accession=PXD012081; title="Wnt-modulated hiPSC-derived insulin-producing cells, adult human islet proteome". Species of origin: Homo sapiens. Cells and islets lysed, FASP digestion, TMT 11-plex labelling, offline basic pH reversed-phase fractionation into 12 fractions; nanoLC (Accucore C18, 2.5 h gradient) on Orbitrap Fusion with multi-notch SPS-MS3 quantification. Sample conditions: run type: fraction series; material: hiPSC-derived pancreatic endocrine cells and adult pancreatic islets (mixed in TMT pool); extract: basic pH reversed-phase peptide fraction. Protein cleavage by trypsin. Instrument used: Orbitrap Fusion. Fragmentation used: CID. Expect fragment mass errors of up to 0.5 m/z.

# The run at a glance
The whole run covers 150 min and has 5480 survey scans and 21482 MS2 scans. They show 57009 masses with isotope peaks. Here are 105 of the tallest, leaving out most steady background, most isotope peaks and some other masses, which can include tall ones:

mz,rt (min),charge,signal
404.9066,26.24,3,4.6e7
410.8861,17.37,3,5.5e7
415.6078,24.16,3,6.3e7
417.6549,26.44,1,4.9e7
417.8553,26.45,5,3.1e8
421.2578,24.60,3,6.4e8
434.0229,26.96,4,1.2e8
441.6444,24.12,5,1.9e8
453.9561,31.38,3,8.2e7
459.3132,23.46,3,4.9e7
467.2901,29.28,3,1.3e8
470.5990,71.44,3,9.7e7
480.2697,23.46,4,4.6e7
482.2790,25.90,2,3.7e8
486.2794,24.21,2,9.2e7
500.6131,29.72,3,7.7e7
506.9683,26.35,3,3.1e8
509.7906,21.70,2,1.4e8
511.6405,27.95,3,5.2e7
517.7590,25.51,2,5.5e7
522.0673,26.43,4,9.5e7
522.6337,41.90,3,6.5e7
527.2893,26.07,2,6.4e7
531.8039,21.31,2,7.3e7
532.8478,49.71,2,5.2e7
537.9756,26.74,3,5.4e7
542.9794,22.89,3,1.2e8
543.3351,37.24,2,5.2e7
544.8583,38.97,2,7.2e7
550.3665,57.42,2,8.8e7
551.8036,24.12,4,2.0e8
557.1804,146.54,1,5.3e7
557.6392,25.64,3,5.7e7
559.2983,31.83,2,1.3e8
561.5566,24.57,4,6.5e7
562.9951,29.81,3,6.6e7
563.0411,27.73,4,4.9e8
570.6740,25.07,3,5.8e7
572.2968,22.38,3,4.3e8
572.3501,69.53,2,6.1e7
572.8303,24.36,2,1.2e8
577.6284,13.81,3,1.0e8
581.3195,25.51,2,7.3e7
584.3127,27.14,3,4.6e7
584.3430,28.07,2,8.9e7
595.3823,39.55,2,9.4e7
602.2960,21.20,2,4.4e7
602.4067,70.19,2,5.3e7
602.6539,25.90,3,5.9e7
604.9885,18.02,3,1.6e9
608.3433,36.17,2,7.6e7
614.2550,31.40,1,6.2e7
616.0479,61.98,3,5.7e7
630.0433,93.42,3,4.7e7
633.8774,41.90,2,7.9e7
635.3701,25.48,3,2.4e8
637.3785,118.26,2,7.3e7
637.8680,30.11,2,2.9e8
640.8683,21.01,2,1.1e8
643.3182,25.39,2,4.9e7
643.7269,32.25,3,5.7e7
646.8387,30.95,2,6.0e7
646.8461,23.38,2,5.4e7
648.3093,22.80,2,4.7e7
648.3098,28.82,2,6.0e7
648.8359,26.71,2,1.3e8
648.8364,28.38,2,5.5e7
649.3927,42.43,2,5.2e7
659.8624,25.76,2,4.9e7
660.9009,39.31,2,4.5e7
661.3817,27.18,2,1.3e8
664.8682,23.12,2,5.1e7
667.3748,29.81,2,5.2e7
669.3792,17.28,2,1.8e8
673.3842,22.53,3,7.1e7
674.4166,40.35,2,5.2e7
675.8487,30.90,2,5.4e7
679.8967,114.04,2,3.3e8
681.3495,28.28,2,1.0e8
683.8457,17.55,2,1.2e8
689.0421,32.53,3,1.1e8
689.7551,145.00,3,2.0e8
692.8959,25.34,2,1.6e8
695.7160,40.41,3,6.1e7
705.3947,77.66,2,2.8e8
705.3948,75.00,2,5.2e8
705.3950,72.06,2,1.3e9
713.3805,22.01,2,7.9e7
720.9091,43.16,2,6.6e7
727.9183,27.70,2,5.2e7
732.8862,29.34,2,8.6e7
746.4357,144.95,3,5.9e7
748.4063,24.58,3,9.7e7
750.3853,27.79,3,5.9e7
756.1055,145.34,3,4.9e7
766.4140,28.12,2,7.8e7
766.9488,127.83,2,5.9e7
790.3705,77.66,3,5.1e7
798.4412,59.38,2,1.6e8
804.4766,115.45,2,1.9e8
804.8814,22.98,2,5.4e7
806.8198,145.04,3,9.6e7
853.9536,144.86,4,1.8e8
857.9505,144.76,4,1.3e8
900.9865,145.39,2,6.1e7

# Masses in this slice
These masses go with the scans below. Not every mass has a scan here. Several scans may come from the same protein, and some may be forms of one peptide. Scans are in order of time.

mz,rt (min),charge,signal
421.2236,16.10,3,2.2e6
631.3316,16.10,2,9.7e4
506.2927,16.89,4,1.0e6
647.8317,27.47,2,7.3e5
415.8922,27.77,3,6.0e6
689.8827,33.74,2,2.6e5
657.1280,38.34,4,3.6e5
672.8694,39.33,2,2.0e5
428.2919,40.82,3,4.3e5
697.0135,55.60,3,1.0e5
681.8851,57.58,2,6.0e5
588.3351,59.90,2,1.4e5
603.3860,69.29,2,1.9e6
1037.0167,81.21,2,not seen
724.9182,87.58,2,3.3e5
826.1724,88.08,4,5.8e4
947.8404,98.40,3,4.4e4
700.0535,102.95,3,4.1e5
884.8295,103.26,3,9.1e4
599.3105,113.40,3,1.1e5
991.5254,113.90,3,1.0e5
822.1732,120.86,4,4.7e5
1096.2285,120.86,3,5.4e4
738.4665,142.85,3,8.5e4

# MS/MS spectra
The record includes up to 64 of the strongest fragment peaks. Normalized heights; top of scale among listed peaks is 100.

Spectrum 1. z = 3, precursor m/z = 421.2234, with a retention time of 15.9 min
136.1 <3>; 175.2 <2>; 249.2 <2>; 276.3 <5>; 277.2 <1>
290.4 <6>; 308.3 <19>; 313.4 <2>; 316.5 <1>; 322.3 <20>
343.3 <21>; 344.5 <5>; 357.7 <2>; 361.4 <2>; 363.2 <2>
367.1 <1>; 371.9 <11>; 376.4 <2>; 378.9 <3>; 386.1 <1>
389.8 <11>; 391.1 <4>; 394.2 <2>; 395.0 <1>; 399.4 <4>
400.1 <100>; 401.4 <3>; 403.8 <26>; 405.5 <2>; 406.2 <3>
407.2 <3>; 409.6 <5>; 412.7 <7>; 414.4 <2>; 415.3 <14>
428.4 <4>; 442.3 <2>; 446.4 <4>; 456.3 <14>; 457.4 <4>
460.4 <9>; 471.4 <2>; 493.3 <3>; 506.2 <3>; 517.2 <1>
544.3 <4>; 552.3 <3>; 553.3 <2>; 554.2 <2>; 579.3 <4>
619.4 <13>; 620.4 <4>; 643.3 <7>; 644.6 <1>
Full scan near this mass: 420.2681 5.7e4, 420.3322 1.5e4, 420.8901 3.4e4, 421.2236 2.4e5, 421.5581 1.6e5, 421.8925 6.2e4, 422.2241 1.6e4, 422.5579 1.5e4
Ions assigned:
ion	m/z
y1	175.2
y3	343.3
y4	456.3
y5	619.4
y6++	378.9
b2	506.2
b3	643.3
b3++	322.3
b4++	403.8
b5++	460.4
precursor-H2O+++	415.3
immonium Y	136.1
y4 13C	457.4
y5 13C	620.4
Sequence: [TMT6plex]-M[Oxidation]EHYLPAR [0.98]
From: Tyrosine-protein phosphatase non-receptor type 13 (PTPN13, Q12923)

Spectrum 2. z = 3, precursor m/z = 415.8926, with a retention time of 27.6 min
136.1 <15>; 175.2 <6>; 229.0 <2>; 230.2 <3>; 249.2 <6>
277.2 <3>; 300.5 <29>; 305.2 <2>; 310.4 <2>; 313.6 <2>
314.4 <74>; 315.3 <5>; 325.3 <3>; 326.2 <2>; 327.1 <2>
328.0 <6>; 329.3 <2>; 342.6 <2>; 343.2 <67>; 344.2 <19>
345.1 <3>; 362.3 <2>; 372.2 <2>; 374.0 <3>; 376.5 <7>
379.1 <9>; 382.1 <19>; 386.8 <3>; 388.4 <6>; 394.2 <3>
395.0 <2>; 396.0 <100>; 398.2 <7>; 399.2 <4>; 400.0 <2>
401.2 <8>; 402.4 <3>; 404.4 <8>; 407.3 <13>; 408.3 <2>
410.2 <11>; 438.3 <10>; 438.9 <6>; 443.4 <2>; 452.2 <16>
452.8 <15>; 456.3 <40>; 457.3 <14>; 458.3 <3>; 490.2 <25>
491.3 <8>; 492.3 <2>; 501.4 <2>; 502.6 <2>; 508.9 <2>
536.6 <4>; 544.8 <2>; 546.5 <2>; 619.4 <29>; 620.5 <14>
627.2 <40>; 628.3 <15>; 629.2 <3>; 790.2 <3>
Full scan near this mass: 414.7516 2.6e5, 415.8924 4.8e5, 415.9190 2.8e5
Relative to scan 1, this peptide measures about 15.99 Da lighter. Shared peaks include that scan's y1, y3, y4, y5 and y6++. Shifted by that mass, divided by the ion's charge: that scan's b2 to 490.2, b3 to 627.2, b3++ to 314.4, b4++ to 396.0, b5++ to 452.2.
Ions assigned:
ion	m/z
y1	175.2
y3	343.2
y4	456.3
y5	619.4
y6++	379.1
b2	490.2
b3	627.2
b3++	314.4
b4++	396.0
b5++	452.2
precursor-H2O+++	410.2
immonium Y	136.1
y4 13C	457.3
b2 13C	491.3
y5 13C	620.5
b3 13C	628.3
Sequence: [TMT6plex]-MEHYLPAR [0.99]
From: Tyrosine-protein phosphatase non-receptor type 13 (PTPN13, Q12923)

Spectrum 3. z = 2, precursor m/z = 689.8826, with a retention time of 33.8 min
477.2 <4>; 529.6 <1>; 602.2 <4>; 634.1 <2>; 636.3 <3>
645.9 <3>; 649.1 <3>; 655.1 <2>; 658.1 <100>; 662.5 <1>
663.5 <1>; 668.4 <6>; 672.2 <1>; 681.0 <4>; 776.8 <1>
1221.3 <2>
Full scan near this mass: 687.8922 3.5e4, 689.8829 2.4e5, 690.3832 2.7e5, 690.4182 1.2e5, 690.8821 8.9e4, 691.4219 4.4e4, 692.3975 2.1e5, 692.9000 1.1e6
Ions assigned:
ion	m/z
y6	658.1
precursor-H2O++	681.0
Sequence: [TMT6plex]-TM[Oxidation]NEVITGIR [0.60]; alternatively anything else [0.40]
From: ATP-binding cassette sub-family C member 4 (ABCC4, O15439), if the peptide is right

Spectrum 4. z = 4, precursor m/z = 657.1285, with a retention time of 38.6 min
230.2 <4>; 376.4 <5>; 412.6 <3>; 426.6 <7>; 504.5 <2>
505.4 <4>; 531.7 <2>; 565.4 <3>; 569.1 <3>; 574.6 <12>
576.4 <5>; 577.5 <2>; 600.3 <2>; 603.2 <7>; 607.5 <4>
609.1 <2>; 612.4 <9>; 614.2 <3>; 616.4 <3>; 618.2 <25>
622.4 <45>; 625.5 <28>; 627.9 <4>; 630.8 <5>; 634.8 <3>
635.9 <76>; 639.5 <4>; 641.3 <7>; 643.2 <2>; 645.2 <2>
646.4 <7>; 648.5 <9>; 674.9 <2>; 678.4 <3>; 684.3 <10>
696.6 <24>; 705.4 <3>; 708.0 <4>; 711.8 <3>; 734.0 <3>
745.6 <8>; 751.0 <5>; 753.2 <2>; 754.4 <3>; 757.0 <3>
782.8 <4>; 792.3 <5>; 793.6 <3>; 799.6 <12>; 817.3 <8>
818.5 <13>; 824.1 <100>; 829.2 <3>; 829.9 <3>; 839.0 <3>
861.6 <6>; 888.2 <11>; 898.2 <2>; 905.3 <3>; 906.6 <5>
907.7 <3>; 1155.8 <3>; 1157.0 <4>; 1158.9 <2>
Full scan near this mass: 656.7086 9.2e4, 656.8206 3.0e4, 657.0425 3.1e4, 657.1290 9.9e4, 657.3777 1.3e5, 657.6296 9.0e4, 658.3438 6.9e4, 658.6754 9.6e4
Ions assigned:
ion	m/z
y1	376.4
y2	505.4
y3	576.4
y4	705.4
y5	792.3
y8++	696.6
y12++	888.2
b7++	618.2
b9+++	574.6
b10+++	612.4
b12+++	684.3
y3 13C	577.5
Sequence: [TMT6plex]-YTK[TMT6plex]PNGDK[TMT6plex]ELSEAEK[TMT6plex] [0.99]
From: Protein O-GlcNAcase (OGA, O60502)

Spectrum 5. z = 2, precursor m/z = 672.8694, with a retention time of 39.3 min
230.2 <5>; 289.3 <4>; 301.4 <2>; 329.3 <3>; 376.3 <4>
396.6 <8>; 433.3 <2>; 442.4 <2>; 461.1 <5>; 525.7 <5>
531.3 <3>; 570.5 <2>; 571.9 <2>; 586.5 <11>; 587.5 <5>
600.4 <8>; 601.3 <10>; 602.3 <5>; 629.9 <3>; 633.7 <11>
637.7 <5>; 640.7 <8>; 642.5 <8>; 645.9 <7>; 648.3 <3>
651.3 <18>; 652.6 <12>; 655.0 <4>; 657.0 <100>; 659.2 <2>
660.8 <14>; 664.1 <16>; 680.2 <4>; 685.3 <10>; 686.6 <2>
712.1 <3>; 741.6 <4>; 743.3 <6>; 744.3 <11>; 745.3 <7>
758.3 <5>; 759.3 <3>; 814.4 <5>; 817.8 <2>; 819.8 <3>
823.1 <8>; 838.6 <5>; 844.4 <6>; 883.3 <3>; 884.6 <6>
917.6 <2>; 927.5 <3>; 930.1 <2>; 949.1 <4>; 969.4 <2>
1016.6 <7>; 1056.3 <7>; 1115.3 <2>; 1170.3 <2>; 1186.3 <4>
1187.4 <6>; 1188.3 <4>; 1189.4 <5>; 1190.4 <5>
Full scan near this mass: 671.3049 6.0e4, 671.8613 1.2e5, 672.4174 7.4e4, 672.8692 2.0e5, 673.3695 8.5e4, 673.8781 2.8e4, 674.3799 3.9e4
Ions assigned:
ion	m/z
y2	289.3
y4	531.3
y8	1016.6
b1	329.3
b2	442.4
b3	570.5
b4	685.3
b5	814.4
b6	927.5
y6-NH3	758.3
a1	301.4
precursor-H2O++	664.1
Sequence: [TMT6plex]-VLQDELENR [0.99]
From: Centrosomal protein of 112 kDa (CEP112, Q8N8E3)

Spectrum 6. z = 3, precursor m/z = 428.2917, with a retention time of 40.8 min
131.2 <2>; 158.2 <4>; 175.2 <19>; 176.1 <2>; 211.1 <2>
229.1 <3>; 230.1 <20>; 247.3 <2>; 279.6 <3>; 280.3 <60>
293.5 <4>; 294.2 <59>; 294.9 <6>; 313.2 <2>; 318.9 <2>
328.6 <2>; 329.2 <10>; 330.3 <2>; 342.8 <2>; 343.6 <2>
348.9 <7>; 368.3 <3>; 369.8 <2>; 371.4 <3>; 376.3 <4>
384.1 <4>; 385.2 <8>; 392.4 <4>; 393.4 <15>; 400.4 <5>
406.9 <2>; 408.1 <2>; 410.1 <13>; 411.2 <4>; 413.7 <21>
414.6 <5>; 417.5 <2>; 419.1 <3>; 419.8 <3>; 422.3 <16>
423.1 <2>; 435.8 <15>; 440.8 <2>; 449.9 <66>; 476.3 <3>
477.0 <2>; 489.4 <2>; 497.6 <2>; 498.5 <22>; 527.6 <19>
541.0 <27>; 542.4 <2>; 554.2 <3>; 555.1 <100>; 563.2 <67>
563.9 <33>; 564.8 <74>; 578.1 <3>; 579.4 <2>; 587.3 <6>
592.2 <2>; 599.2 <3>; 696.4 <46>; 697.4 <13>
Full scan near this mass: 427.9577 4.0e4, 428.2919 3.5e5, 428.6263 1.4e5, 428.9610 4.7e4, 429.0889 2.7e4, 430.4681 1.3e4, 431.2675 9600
Ions assigned:
ion	m/z
y1	175.2
y3	385.2
y6	696.4
y6++	348.9
b1	587.3
b1++	294.2
b3++	393.4
b4++	449.9
b6++	555.1
b5++ or y4	498.5
precursor-H2O+++	422.3
y6 13C	697.4
Sequence: [TMT6plex]-K[TMT6plex]PTLPLR [0.95]
From: C-Maf-inducing protein (CMIP, Q8IY22) (or a close relative)

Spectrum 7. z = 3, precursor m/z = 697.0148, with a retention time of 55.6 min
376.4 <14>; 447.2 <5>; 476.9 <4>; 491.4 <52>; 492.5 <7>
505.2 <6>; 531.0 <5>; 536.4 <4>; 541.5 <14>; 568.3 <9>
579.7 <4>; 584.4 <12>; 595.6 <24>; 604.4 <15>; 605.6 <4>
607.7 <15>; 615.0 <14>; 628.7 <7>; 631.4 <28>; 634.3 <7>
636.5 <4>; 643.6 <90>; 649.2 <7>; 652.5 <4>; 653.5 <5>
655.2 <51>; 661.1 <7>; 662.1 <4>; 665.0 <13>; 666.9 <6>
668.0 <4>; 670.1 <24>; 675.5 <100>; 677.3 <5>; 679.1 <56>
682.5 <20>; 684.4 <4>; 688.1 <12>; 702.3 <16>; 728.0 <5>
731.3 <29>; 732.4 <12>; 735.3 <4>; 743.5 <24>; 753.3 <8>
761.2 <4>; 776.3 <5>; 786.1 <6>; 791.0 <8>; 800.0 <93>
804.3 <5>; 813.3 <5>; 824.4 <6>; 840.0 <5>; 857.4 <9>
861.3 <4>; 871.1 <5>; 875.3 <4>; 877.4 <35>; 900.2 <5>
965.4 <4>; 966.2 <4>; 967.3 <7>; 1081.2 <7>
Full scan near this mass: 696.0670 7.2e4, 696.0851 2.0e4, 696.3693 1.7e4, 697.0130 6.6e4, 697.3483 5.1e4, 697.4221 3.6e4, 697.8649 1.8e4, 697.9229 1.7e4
Ions assigned:
ion	m/z
y1	376.4
y2	491.4
y3	604.4
b6++	541.5
b7++	615.0
b8++	679.1
b9++	743.5
b10++	800.0
b11++	857.4
b10-H2O++	791.0
y2 13C	492.5
y3 13C	605.6
Sequence: [Acetyl]-M[Oxidation]EM[Oxidation]EK[TMT6plex]EFEQIDK[TMT6plex] [0.99]
From: Tyrosine-protein phosphatase non-receptor type 1 (PTPN1, P18031)

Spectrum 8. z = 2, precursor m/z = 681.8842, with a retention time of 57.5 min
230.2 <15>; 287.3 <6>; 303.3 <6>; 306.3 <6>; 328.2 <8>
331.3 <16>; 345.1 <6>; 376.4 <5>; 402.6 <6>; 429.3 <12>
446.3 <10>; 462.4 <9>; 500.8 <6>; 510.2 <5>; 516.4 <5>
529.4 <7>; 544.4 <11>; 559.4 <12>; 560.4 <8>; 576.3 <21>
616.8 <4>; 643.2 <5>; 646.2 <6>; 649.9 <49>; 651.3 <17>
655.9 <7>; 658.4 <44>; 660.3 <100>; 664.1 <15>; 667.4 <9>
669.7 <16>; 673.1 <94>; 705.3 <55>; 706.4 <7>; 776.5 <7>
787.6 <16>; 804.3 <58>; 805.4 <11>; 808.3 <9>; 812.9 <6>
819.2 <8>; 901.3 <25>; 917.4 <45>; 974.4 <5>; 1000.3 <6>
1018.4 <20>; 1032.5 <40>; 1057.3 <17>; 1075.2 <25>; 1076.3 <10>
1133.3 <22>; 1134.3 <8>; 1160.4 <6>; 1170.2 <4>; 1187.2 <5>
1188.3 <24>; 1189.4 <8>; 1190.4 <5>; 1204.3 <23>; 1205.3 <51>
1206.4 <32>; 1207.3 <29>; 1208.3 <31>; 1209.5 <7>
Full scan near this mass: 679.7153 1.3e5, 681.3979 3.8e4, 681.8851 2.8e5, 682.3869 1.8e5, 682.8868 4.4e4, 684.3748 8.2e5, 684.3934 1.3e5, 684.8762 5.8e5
Ions assigned:
ion	m/z
y3	345.1
y4	446.3
y5	559.4
y6	658.4
y7	787.6
y8	901.3
y9	1032.5
b1	331.3
b2	462.4
b3	576.3
b4	705.3
b5	804.3
b6	917.4
b7	1018.4
y3-NH3	328.2
y4-NH3	429.3
a1	303.3
precursor-H2O++	673.1
b4 13C	706.4
b5 13C	805.4
Sequence: [TMT6plex]-TMNEVITGIR [0.99]
From: ATP-binding cassette sub-family C member 4 (ABCC4, O15439)

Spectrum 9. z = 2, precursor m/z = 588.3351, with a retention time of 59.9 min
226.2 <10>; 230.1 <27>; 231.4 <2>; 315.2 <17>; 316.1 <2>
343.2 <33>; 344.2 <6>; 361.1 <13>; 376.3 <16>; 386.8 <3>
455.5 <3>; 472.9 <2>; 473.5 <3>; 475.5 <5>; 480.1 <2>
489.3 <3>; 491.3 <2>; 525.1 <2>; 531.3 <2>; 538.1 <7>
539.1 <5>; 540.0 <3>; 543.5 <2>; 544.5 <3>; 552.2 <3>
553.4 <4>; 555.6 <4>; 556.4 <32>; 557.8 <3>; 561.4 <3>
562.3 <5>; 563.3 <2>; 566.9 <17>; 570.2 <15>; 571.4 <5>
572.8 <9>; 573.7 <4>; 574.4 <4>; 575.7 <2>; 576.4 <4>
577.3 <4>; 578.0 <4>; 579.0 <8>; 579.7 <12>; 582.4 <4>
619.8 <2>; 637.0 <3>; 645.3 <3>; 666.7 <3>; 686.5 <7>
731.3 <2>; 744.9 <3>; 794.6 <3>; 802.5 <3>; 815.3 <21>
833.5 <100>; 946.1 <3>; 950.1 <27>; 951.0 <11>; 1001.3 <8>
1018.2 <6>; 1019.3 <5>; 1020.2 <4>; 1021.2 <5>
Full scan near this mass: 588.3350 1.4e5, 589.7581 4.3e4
Ions assigned:
ion	m/z
y3	361.1
y7	833.5
b1	343.2
b4	686.5
b7	1001.3
a1	315.2
b5 or y7-H2O	815.3
Sequence: [TMT6plex]-IPVFEGER [0.95]
From: Metal transporter CNNM2 (CNNM2, Q9H8M5)

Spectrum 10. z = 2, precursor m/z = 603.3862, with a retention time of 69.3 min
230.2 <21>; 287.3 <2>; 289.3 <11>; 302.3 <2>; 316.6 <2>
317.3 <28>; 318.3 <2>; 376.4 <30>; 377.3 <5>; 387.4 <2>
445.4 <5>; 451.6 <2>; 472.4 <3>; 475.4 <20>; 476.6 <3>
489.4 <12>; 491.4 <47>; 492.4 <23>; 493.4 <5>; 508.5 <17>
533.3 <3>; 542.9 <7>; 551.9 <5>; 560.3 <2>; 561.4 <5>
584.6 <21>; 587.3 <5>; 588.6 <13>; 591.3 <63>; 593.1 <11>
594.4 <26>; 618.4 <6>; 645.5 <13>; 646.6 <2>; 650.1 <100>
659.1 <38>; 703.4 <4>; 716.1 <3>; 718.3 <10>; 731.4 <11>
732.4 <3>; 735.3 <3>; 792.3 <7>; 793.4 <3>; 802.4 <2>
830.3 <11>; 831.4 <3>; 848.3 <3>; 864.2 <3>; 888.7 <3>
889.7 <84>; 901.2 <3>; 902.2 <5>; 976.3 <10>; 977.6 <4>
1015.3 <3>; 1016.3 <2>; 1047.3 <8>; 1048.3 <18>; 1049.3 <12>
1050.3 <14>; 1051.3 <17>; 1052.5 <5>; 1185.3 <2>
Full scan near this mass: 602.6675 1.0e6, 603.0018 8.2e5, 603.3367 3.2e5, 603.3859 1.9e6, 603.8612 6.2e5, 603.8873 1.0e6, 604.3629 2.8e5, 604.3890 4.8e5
Ions assigned:
ion	m/z
y1	376.4
y2	475.4
y3	588.6
y4	645.5
y6	889.7
y6++	445.4
b1	317.3
b3	561.4
b4	618.4
b5	731.4
b6	830.3
a1	289.3
a3	533.3
precursor-H2O++	594.4
y1 13C	377.3
y4 13C	646.6
b5 13C	732.4
b6 13C	831.4
Sequence: [TMT6plex]-SPFGIVK[TMT6plex] [0.99]
From: Zinc finger protein 638 (ZNF638, Q14966)

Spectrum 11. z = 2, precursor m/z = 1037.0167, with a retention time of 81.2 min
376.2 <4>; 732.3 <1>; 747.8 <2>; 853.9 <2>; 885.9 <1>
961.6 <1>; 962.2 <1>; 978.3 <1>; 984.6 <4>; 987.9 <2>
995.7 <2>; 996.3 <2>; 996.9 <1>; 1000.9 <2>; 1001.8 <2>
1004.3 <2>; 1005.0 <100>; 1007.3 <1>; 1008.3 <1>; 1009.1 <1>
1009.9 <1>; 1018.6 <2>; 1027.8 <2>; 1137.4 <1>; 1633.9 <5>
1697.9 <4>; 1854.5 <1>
Ions assigned:
ion	m/z
y1	376.2
y4	732.3
y8++	747.8
b11	1697.9
Sequence: [Acetyl]-MEM[Oxidation]EK[TMT6plex]EFEQIDK[TMT6plex] [0.70]; alternatively [Acetyl]-M[Oxidation]EMEK[TMT6plex]EFEQIDK[TMT6plex] [0.20]
Localization is not certain.
From: Tyrosine-protein phosphatase non-receptor type 1 (PTPN1, P18031)

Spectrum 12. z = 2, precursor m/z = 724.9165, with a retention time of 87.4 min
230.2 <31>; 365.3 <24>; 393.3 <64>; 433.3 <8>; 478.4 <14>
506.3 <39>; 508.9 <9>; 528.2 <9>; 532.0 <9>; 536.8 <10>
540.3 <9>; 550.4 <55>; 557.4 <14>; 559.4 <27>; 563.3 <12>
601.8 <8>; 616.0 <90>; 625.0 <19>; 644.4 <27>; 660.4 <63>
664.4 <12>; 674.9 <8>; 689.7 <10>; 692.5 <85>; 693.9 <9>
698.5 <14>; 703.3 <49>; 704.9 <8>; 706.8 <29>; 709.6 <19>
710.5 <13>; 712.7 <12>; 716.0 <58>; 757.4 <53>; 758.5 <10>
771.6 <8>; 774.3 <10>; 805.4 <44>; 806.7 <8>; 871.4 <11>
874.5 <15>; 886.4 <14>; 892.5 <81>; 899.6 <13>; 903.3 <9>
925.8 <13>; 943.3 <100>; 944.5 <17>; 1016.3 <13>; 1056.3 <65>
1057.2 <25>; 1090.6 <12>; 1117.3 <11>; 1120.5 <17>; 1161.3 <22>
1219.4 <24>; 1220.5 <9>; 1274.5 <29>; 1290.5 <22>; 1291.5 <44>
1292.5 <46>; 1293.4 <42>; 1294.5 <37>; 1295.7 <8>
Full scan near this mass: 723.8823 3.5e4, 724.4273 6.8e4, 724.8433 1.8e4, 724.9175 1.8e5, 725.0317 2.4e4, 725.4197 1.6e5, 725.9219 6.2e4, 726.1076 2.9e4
Ions assigned:
ion	m/z
y5	557.4
y6	644.4
y7	757.4
y8	886.4
y9	943.3
y10	1056.3
b1	393.3
b2	506.3
b3	563.3
b4	692.5
b5	805.4
b6	892.5
b8	1090.6
b10	1274.5
y5-NH3	540.3
b6-H2O	874.5
a1	365.3
a2	478.4
a4	664.4
precursor-H2O++	716.0
y7 13C	758.5
y10 13C	1057.2
Sequence: [TMT6plex]-YIGEISPTALR [0.99]
From: Solute carrier family 2, facilitated glucose transporter member 14 (SLC2A14, Q8TDB8) (or a close relative)

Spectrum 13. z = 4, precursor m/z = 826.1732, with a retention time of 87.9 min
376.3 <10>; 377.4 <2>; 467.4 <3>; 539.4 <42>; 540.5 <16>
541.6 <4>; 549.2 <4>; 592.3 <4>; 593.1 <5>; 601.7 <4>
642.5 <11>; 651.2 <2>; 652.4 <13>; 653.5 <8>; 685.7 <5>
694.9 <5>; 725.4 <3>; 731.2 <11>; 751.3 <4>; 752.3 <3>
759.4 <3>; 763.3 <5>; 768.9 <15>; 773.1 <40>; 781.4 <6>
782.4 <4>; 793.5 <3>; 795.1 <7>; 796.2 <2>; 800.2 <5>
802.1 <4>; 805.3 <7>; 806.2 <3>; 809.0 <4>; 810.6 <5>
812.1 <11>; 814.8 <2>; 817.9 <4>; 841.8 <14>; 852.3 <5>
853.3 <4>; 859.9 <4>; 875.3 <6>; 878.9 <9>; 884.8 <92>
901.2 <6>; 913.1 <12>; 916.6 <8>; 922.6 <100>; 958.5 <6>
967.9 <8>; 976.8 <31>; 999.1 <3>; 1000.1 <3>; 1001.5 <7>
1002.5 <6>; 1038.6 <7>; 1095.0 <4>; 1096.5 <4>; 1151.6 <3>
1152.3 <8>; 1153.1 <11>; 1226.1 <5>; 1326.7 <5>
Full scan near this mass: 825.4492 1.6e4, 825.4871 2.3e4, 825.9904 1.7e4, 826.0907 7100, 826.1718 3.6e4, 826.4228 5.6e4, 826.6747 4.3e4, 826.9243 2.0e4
Ions assigned:
ion	m/z
y1	376.3
y2	539.4
y3	652.4
y11++	901.2
b12++	795.1
b15+++	731.2
b16++	1152.3
b7-H2O	1096.5
y1 13C	377.4
y2 13C	540.5
Sequence: [TMT6plex]-HYGYNSYSVSNSEK[TMT6plex]DIM[Oxidation]AEIYK[TMT6plex] [0.99]
From: Cathepsin B (CTSB, P07858)

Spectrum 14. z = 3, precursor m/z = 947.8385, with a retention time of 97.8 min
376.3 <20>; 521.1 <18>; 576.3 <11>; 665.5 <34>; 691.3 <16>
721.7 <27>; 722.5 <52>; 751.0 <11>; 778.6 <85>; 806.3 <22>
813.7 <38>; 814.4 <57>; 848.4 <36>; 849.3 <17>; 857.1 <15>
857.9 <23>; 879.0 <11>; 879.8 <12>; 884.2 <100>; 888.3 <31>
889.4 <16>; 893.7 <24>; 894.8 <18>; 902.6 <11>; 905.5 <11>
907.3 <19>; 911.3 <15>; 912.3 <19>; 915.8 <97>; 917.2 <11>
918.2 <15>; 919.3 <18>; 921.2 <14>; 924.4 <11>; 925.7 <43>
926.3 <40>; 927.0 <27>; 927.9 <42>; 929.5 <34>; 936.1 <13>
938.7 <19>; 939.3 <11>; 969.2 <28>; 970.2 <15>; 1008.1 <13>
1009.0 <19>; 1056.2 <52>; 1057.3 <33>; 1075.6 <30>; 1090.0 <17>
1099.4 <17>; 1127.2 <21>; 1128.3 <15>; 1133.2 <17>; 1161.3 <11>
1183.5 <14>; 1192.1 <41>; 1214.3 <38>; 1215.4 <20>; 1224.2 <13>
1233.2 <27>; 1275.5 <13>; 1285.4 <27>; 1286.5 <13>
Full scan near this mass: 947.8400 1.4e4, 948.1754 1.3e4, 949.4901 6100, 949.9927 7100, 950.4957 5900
Ions assigned:
ion	m/z
y5	806.3
y6	969.2
y7	1056.2
y8	1127.2
y9	1214.3
y10	1285.4
b5	888.3
b10++	721.7
b11++	778.6
b12++	814.4
b13++	857.1
b17++	1075.6
b18++	1133.2
b20++	1233.2
b13-H2O++	848.4
b16-H2O++	1009.0
b19++ or b8-NH3	1183.5
b5 13C	889.4
y6 13C	970.2
y7 13C	1057.3
y8 13C	1128.3
y9 13C	1215.4
y10 13C	1286.5
Sequence: [TMT6plex]-HVVWHPSQELLASASYDDTVK[TMT6plex] selected as M+1 [0.99]
From: Probable cytosolic iron-sulfur protein assembly protein CIAO1 (CIAO1, O76071)

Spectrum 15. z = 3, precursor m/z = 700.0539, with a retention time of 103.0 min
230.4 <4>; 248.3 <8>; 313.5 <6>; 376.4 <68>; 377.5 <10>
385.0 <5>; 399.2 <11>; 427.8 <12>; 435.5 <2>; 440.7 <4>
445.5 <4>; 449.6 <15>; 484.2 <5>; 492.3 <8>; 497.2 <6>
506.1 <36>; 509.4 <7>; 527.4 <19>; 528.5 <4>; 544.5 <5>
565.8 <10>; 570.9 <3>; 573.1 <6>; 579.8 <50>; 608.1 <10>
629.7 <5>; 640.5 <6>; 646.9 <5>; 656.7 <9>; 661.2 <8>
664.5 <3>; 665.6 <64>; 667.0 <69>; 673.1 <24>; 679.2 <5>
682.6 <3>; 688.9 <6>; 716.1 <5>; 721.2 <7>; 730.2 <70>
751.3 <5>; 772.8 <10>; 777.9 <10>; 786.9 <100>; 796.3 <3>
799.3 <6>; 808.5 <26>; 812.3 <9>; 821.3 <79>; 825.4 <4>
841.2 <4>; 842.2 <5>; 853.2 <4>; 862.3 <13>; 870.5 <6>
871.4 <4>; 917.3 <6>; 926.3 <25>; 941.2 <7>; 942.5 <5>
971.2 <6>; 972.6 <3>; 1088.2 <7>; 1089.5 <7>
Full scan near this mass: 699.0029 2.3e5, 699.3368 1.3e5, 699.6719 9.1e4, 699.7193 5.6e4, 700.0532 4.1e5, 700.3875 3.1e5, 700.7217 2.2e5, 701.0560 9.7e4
Ions assigned: no ion series assigned
Sequence: unidentified

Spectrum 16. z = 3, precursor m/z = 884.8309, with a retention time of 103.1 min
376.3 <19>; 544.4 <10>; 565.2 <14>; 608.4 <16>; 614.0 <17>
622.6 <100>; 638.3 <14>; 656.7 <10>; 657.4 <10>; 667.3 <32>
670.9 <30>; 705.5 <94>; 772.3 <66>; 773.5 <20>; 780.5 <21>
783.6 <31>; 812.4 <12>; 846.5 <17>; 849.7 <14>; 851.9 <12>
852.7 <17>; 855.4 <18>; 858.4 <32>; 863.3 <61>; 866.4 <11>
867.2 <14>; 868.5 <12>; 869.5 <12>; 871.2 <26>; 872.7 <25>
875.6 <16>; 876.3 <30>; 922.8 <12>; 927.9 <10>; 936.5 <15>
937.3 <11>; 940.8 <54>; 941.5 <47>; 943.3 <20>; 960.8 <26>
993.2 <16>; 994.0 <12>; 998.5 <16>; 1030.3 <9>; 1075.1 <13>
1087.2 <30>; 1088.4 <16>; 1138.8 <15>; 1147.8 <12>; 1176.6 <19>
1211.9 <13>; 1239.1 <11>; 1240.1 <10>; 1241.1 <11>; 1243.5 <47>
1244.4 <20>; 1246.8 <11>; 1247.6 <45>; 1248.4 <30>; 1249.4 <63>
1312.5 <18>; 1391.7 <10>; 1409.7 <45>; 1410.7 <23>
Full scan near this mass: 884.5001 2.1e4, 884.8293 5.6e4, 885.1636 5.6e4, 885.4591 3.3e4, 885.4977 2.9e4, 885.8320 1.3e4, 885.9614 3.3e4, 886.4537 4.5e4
Ions assigned:
ion	m/z
y1	376.3
y3	667.3
y4	780.5
y5	943.3
y6	1030.3
y8++	608.4
y9	1312.5
y9++	656.7
y10	1409.7
y10++	705.5
y12++	940.8
y13++	998.5
y16++	1176.6
b5	772.3
b6++	565.2
b7	1243.5
b7++	622.6
b8++	670.9
b10++	783.6
b12++	855.4
b15++	1075.1
b12-H2O++	846.5
b13-H2O++	927.9
y7++ or b3	544.4
b7 13C	1244.4
y10 13C	1410.7
Sequence: [TMT6plex]-AGWLDK[TMT6plex]NPPQGSYIYQK[TMT6plex] [0.99]
From: Arf-GAP with Rho-GAP domain, ANK repeat and PH domain-containing protein 1 (ARAP1, Q96P48)

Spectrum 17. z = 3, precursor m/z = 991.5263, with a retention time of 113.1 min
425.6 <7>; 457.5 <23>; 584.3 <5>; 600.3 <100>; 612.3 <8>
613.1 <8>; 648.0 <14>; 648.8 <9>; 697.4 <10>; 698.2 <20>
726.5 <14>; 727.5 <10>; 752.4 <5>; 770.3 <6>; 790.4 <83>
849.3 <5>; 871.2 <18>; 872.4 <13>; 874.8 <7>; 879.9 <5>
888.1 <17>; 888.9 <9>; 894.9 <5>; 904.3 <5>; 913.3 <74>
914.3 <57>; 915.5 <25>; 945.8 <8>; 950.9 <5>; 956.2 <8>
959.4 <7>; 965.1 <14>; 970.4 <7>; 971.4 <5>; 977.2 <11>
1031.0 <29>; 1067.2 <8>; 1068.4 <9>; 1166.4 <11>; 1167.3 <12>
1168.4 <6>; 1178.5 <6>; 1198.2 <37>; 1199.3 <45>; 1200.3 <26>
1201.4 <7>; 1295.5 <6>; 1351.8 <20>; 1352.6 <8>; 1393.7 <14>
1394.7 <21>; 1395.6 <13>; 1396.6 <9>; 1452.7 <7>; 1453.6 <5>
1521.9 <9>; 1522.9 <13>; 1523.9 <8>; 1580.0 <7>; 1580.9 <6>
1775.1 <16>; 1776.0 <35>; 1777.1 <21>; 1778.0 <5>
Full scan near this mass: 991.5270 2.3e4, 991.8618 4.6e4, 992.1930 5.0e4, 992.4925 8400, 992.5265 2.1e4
Ions assigned:
ion	m/z
y8	913.3
y11	1198.2
y13	1394.7
y14++	726.5
y18++	904.3
b7	770.3
b8	871.2
b12++	612.3
b13++	648.0
b14	1393.7
b14++	697.4
b15	1521.9
b18	1775.1
b18++	888.1
b20++	965.1
b21++	1031.0
y18-H2O++	894.9
b20-H2O++	956.2
y15++ or b16++	790.4
y24++ or b11	1166.4
y13 13C	1395.6
Sequence: [TMT6plex]-AVQGGGATPVVGAVQGPVPGMPPM[Oxidation]TQAPR [0.90]
From: U1 small nuclear ribonucleoprotein A (SNRPA, P09012)

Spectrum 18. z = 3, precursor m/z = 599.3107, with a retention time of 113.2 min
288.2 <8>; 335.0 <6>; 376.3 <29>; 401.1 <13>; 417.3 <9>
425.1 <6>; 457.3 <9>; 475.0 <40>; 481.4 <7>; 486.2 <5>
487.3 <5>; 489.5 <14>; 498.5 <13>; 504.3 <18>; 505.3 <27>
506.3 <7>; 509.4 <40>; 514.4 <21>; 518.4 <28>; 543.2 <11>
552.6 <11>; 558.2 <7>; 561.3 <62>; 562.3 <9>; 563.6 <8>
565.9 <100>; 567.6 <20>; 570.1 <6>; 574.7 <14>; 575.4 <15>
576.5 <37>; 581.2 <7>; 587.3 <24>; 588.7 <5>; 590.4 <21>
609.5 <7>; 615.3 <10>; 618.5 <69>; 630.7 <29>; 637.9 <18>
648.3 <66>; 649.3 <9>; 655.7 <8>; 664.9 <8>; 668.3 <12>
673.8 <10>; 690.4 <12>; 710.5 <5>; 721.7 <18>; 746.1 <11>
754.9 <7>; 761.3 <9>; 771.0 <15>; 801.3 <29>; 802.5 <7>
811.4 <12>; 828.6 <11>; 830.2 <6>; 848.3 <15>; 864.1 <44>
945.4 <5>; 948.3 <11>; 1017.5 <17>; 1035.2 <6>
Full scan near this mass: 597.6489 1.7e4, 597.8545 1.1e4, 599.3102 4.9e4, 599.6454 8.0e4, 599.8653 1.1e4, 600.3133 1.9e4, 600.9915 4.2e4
Ions assigned:
ion	m/z
y2	288.2
y3	417.3
y4	504.3
y5	561.3
y6	648.3
y7	761.3
y8	848.3
y9++	498.5
b3	558.2
b4	615.3
b5	801.3
b6	948.3
b7++	518.4
b8++	574.7
b9++	618.5
b11++	690.4
b12++	754.9
b13++	811.4
y4-H2O	486.2
y4-NH3	487.3
y5-H2O	543.2
b7-H2O	1017.5
b7-H2O++	509.4
b8-H2O++	565.9
b9-H2O++	609.5
b10-H2O++	637.9
a4	587.3
a2 or b5++	401.1
y5 13C	562.3
y6 13C	649.3
Sequence: [TMT6plex]-AQEGWFSLSGSELR [0.99]
From: Arf-GAP with Rho-GAP domain, ANK repeat and PH domain-containing protein 1 (ARAP1, Q96P48)

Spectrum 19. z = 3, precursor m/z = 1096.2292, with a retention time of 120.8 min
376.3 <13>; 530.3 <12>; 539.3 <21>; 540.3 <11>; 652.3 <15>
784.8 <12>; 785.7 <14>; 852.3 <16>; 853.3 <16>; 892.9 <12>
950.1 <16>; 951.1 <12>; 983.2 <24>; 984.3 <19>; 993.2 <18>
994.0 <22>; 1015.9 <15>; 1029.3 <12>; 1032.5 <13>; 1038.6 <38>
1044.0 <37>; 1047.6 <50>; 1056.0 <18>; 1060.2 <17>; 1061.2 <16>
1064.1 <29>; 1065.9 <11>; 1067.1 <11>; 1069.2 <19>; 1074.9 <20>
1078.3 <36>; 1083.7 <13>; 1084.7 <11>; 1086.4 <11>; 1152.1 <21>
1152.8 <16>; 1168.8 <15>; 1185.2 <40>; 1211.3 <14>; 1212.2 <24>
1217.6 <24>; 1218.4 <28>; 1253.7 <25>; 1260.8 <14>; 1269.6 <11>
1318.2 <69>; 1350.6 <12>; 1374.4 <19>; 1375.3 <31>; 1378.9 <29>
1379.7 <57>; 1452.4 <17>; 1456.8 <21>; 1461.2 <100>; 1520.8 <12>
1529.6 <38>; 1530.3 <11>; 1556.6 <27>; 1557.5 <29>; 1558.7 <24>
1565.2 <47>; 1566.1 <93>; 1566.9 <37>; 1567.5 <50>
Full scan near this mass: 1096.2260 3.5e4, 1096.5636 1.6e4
Against scan 13, this peptide measures about 15.00 Da lighter. Recurring here: scan 13's y1, y2 and y3.
Ions assigned:
ion	m/z
y1	376.3
y2	539.3
y3	652.3
y11++	892.9
y13++	994.0
y14++	1044.0
y16++	1168.8
y17++	1212.2
y18++	1269.6
y19++	1350.6
y20++	1379.7
y21++	1461.2
b2	530.3
b14++	1038.6
b17++	1218.4
b18++	1253.7
b19++	1318.2
y15-H2O++	1078.3
Sequence: [TMT6plex]-HYGYNSYSVSN[Deamidated]SEK[TMT6plex]DIMAEIYK[TMT6plex] [0.50]; alternatively [TMT6plex]-HYGYNSYSVSNSEK[TMT6plex]DIMAEIYK[TMT6plex] selected as M+1 [0.20]; alternatively [TMT6plex]-HYGYN[Deamidated]SYSVSNSEK[TMT6plex]DIMAEIYK[TMT6plex] [0.10]; alternatively anything else [0.20]
From: Cathepsin B (CTSB, P07858), if the peptide is right

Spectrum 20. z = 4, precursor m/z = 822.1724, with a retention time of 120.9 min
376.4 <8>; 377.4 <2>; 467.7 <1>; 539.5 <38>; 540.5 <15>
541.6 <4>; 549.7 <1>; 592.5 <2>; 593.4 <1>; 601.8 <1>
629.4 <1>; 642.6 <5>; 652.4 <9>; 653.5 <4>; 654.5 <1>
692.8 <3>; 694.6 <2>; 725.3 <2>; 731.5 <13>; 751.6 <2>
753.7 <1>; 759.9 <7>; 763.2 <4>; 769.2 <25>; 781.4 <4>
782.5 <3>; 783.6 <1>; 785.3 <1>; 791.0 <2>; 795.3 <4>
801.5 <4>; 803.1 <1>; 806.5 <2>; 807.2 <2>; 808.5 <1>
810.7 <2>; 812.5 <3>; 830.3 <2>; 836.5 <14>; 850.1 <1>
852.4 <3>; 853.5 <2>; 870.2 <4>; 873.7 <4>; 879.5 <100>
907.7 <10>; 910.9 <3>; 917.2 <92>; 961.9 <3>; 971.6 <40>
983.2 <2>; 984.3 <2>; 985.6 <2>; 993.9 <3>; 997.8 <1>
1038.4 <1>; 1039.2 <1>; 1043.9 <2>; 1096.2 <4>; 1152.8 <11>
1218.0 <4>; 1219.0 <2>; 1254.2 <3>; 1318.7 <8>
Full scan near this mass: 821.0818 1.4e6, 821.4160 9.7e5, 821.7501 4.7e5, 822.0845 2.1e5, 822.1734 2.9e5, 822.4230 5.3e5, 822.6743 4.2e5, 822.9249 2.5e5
Relative to scan 13, this peptide measures about 16.00 Da lighter. Shared peaks include that scan's y1, y2 and y3.
Ions assigned:
ion	m/z
y1	376.4
y2	539.5
y3	652.4
y4	781.4
y5	852.4
b10++	694.6
a5	836.5
y1 13C	377.4
y2 13C	540.5
y3 13C	653.5
Sequence: [TMT6plex]-HYGYNSYSVSNSEK[TMT6plex]DIMAEIYK[TMT6plex] [0.99]
From: Cathepsin B (CTSB, P07858)

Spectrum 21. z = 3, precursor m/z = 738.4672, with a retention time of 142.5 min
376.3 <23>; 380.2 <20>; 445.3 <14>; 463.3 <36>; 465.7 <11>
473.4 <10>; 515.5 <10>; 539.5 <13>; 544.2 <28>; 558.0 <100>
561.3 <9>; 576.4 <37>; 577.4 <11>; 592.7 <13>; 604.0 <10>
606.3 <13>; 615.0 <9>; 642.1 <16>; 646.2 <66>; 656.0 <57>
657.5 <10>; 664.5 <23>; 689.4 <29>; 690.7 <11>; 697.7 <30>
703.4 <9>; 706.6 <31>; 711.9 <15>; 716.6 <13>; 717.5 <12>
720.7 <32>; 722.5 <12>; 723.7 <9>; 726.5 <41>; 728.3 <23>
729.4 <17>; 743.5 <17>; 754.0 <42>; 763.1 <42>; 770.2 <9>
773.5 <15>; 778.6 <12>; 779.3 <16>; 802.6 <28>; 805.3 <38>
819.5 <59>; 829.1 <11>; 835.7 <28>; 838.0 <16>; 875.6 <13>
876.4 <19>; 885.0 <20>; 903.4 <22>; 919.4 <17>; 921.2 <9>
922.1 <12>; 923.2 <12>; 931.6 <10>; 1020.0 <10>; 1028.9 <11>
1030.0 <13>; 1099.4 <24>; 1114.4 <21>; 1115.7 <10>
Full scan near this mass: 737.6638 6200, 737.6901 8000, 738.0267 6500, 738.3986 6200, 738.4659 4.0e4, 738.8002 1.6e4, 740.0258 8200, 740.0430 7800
Ions assigned:
ion	m/z
y1	376.3
y2	463.3
y3	576.4
y4	689.4
y5	802.6
y6	903.4
y11++	728.3
b3++	380.2
b6++	558.0
b7++	606.3
b8++	656.0
b9++	706.6
b10++	763.1
b11++	819.5
y2-H2O	445.3
b10-H2O++	754.0
y3 13C	577.4
Sequence: [TMT6plex]-K[TMT6plex]GDNLQPVTLILSK[TMT6plex] [0.99]
From: Protein TASOR 2 (TASOR2, Q5VWN6)

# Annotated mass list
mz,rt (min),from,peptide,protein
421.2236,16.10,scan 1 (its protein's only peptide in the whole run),[TMT6plex]-M[Oxidation]EHYLPAR,PTPN13 (rests on one peptide)
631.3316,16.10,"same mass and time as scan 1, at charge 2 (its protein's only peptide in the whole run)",[TMT6plex]-M[Oxidation]EHYLPAR,PTPN13 (rests on one peptide)
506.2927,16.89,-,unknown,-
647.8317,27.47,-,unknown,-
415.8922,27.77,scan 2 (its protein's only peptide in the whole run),[TMT6plex]-MEHYLPAR,PTPN13 (rests on one peptide)
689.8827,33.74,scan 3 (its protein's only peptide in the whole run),[TMT6plex]-TM[Oxidation]NEVITGIR (uncertain),"ABCC4, if the peptide is right (rests on one peptide)"
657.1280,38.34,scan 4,[TMT6plex]-YTK[TMT6plex]PNGDK[TMT6plex]ELSEAEK[TMT6plex],OGA
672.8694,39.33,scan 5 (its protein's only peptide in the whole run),[TMT6plex]-VLQDELENR,CEP112 (rests on one peptide)
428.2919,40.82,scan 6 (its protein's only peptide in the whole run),[TMT6plex]-K[TMT6plex]PTLPLR,CMIP (or a close relative) (rests on one peptide)
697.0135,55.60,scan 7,[Acetyl]-M[Oxidation]EM[Oxidation]EK[TMT6plex]EFEQIDK[TMT6plex],PTPN1
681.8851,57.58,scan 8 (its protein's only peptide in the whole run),[TMT6plex]-TMNEVITGIR,ABCC4 (rests on one peptide)
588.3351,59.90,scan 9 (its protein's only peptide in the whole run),[TMT6plex]-IPVFEGER,CNNM2 (rests on one peptide)
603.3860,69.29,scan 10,[TMT6plex]-SPFGIVK[TMT6plex],ZNF638
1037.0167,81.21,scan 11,[Acetyl]-MEM[Oxidation]EK[TMT6plex]EFEQIDK[TMT6plex] (site uncertain),PTPN1
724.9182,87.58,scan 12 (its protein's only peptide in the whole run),[TMT6plex]-YIGEISPTALR,SLC2A14 (or a close relative) (rests on one peptide)
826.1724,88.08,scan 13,[TMT6plex]-HYGYNSYSVSNSEK[TMT6plex]DIM[Oxidation]AEIYK[TMT6plex],CTSB
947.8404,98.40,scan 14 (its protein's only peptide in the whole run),[TMT6plex]-HVVWHPSQELLASASYDDTVK[TMT6plex] selected as M+1,CIAO1 (rests on one peptide)
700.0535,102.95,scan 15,unknown,-
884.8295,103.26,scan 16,[TMT6plex]-AGWLDK[TMT6plex]NPPQGSYIYQK[TMT6plex],ARAP1
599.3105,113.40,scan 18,[TMT6plex]-AQEGWFSLSGSELR,ARAP1
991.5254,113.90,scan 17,[TMT6plex]-AVQGGGATPVVGAVQGPVPGMPPM[Oxidation]TQAPR,SNRPA
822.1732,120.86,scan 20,[TMT6plex]-HYGYNSYSVSNSEK[TMT6plex]DIMAEIYK[TMT6plex],CTSB
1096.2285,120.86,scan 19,[TMT6plex]-HYGYNSYSVSN[Deamidated]SEK[TMT6plex]DIMAEIYK[TMT6plex] (uncertain),"CTSB, if the peptide is right"
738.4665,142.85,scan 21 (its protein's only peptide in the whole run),[TMT6plex]-K[TMT6plex]GDNLQPVTLILSK[TMT6plex],TASOR2 (rests on one peptide)

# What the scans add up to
- Scans 16 and 18: 2 peptides of Arf-GAP with Rho-GAP domain, ANK repeat and PH domain-containing protein 1 (ARAP1, Q96P48). These scans cover residues 331-347 and 879-892 of its 1450 residues.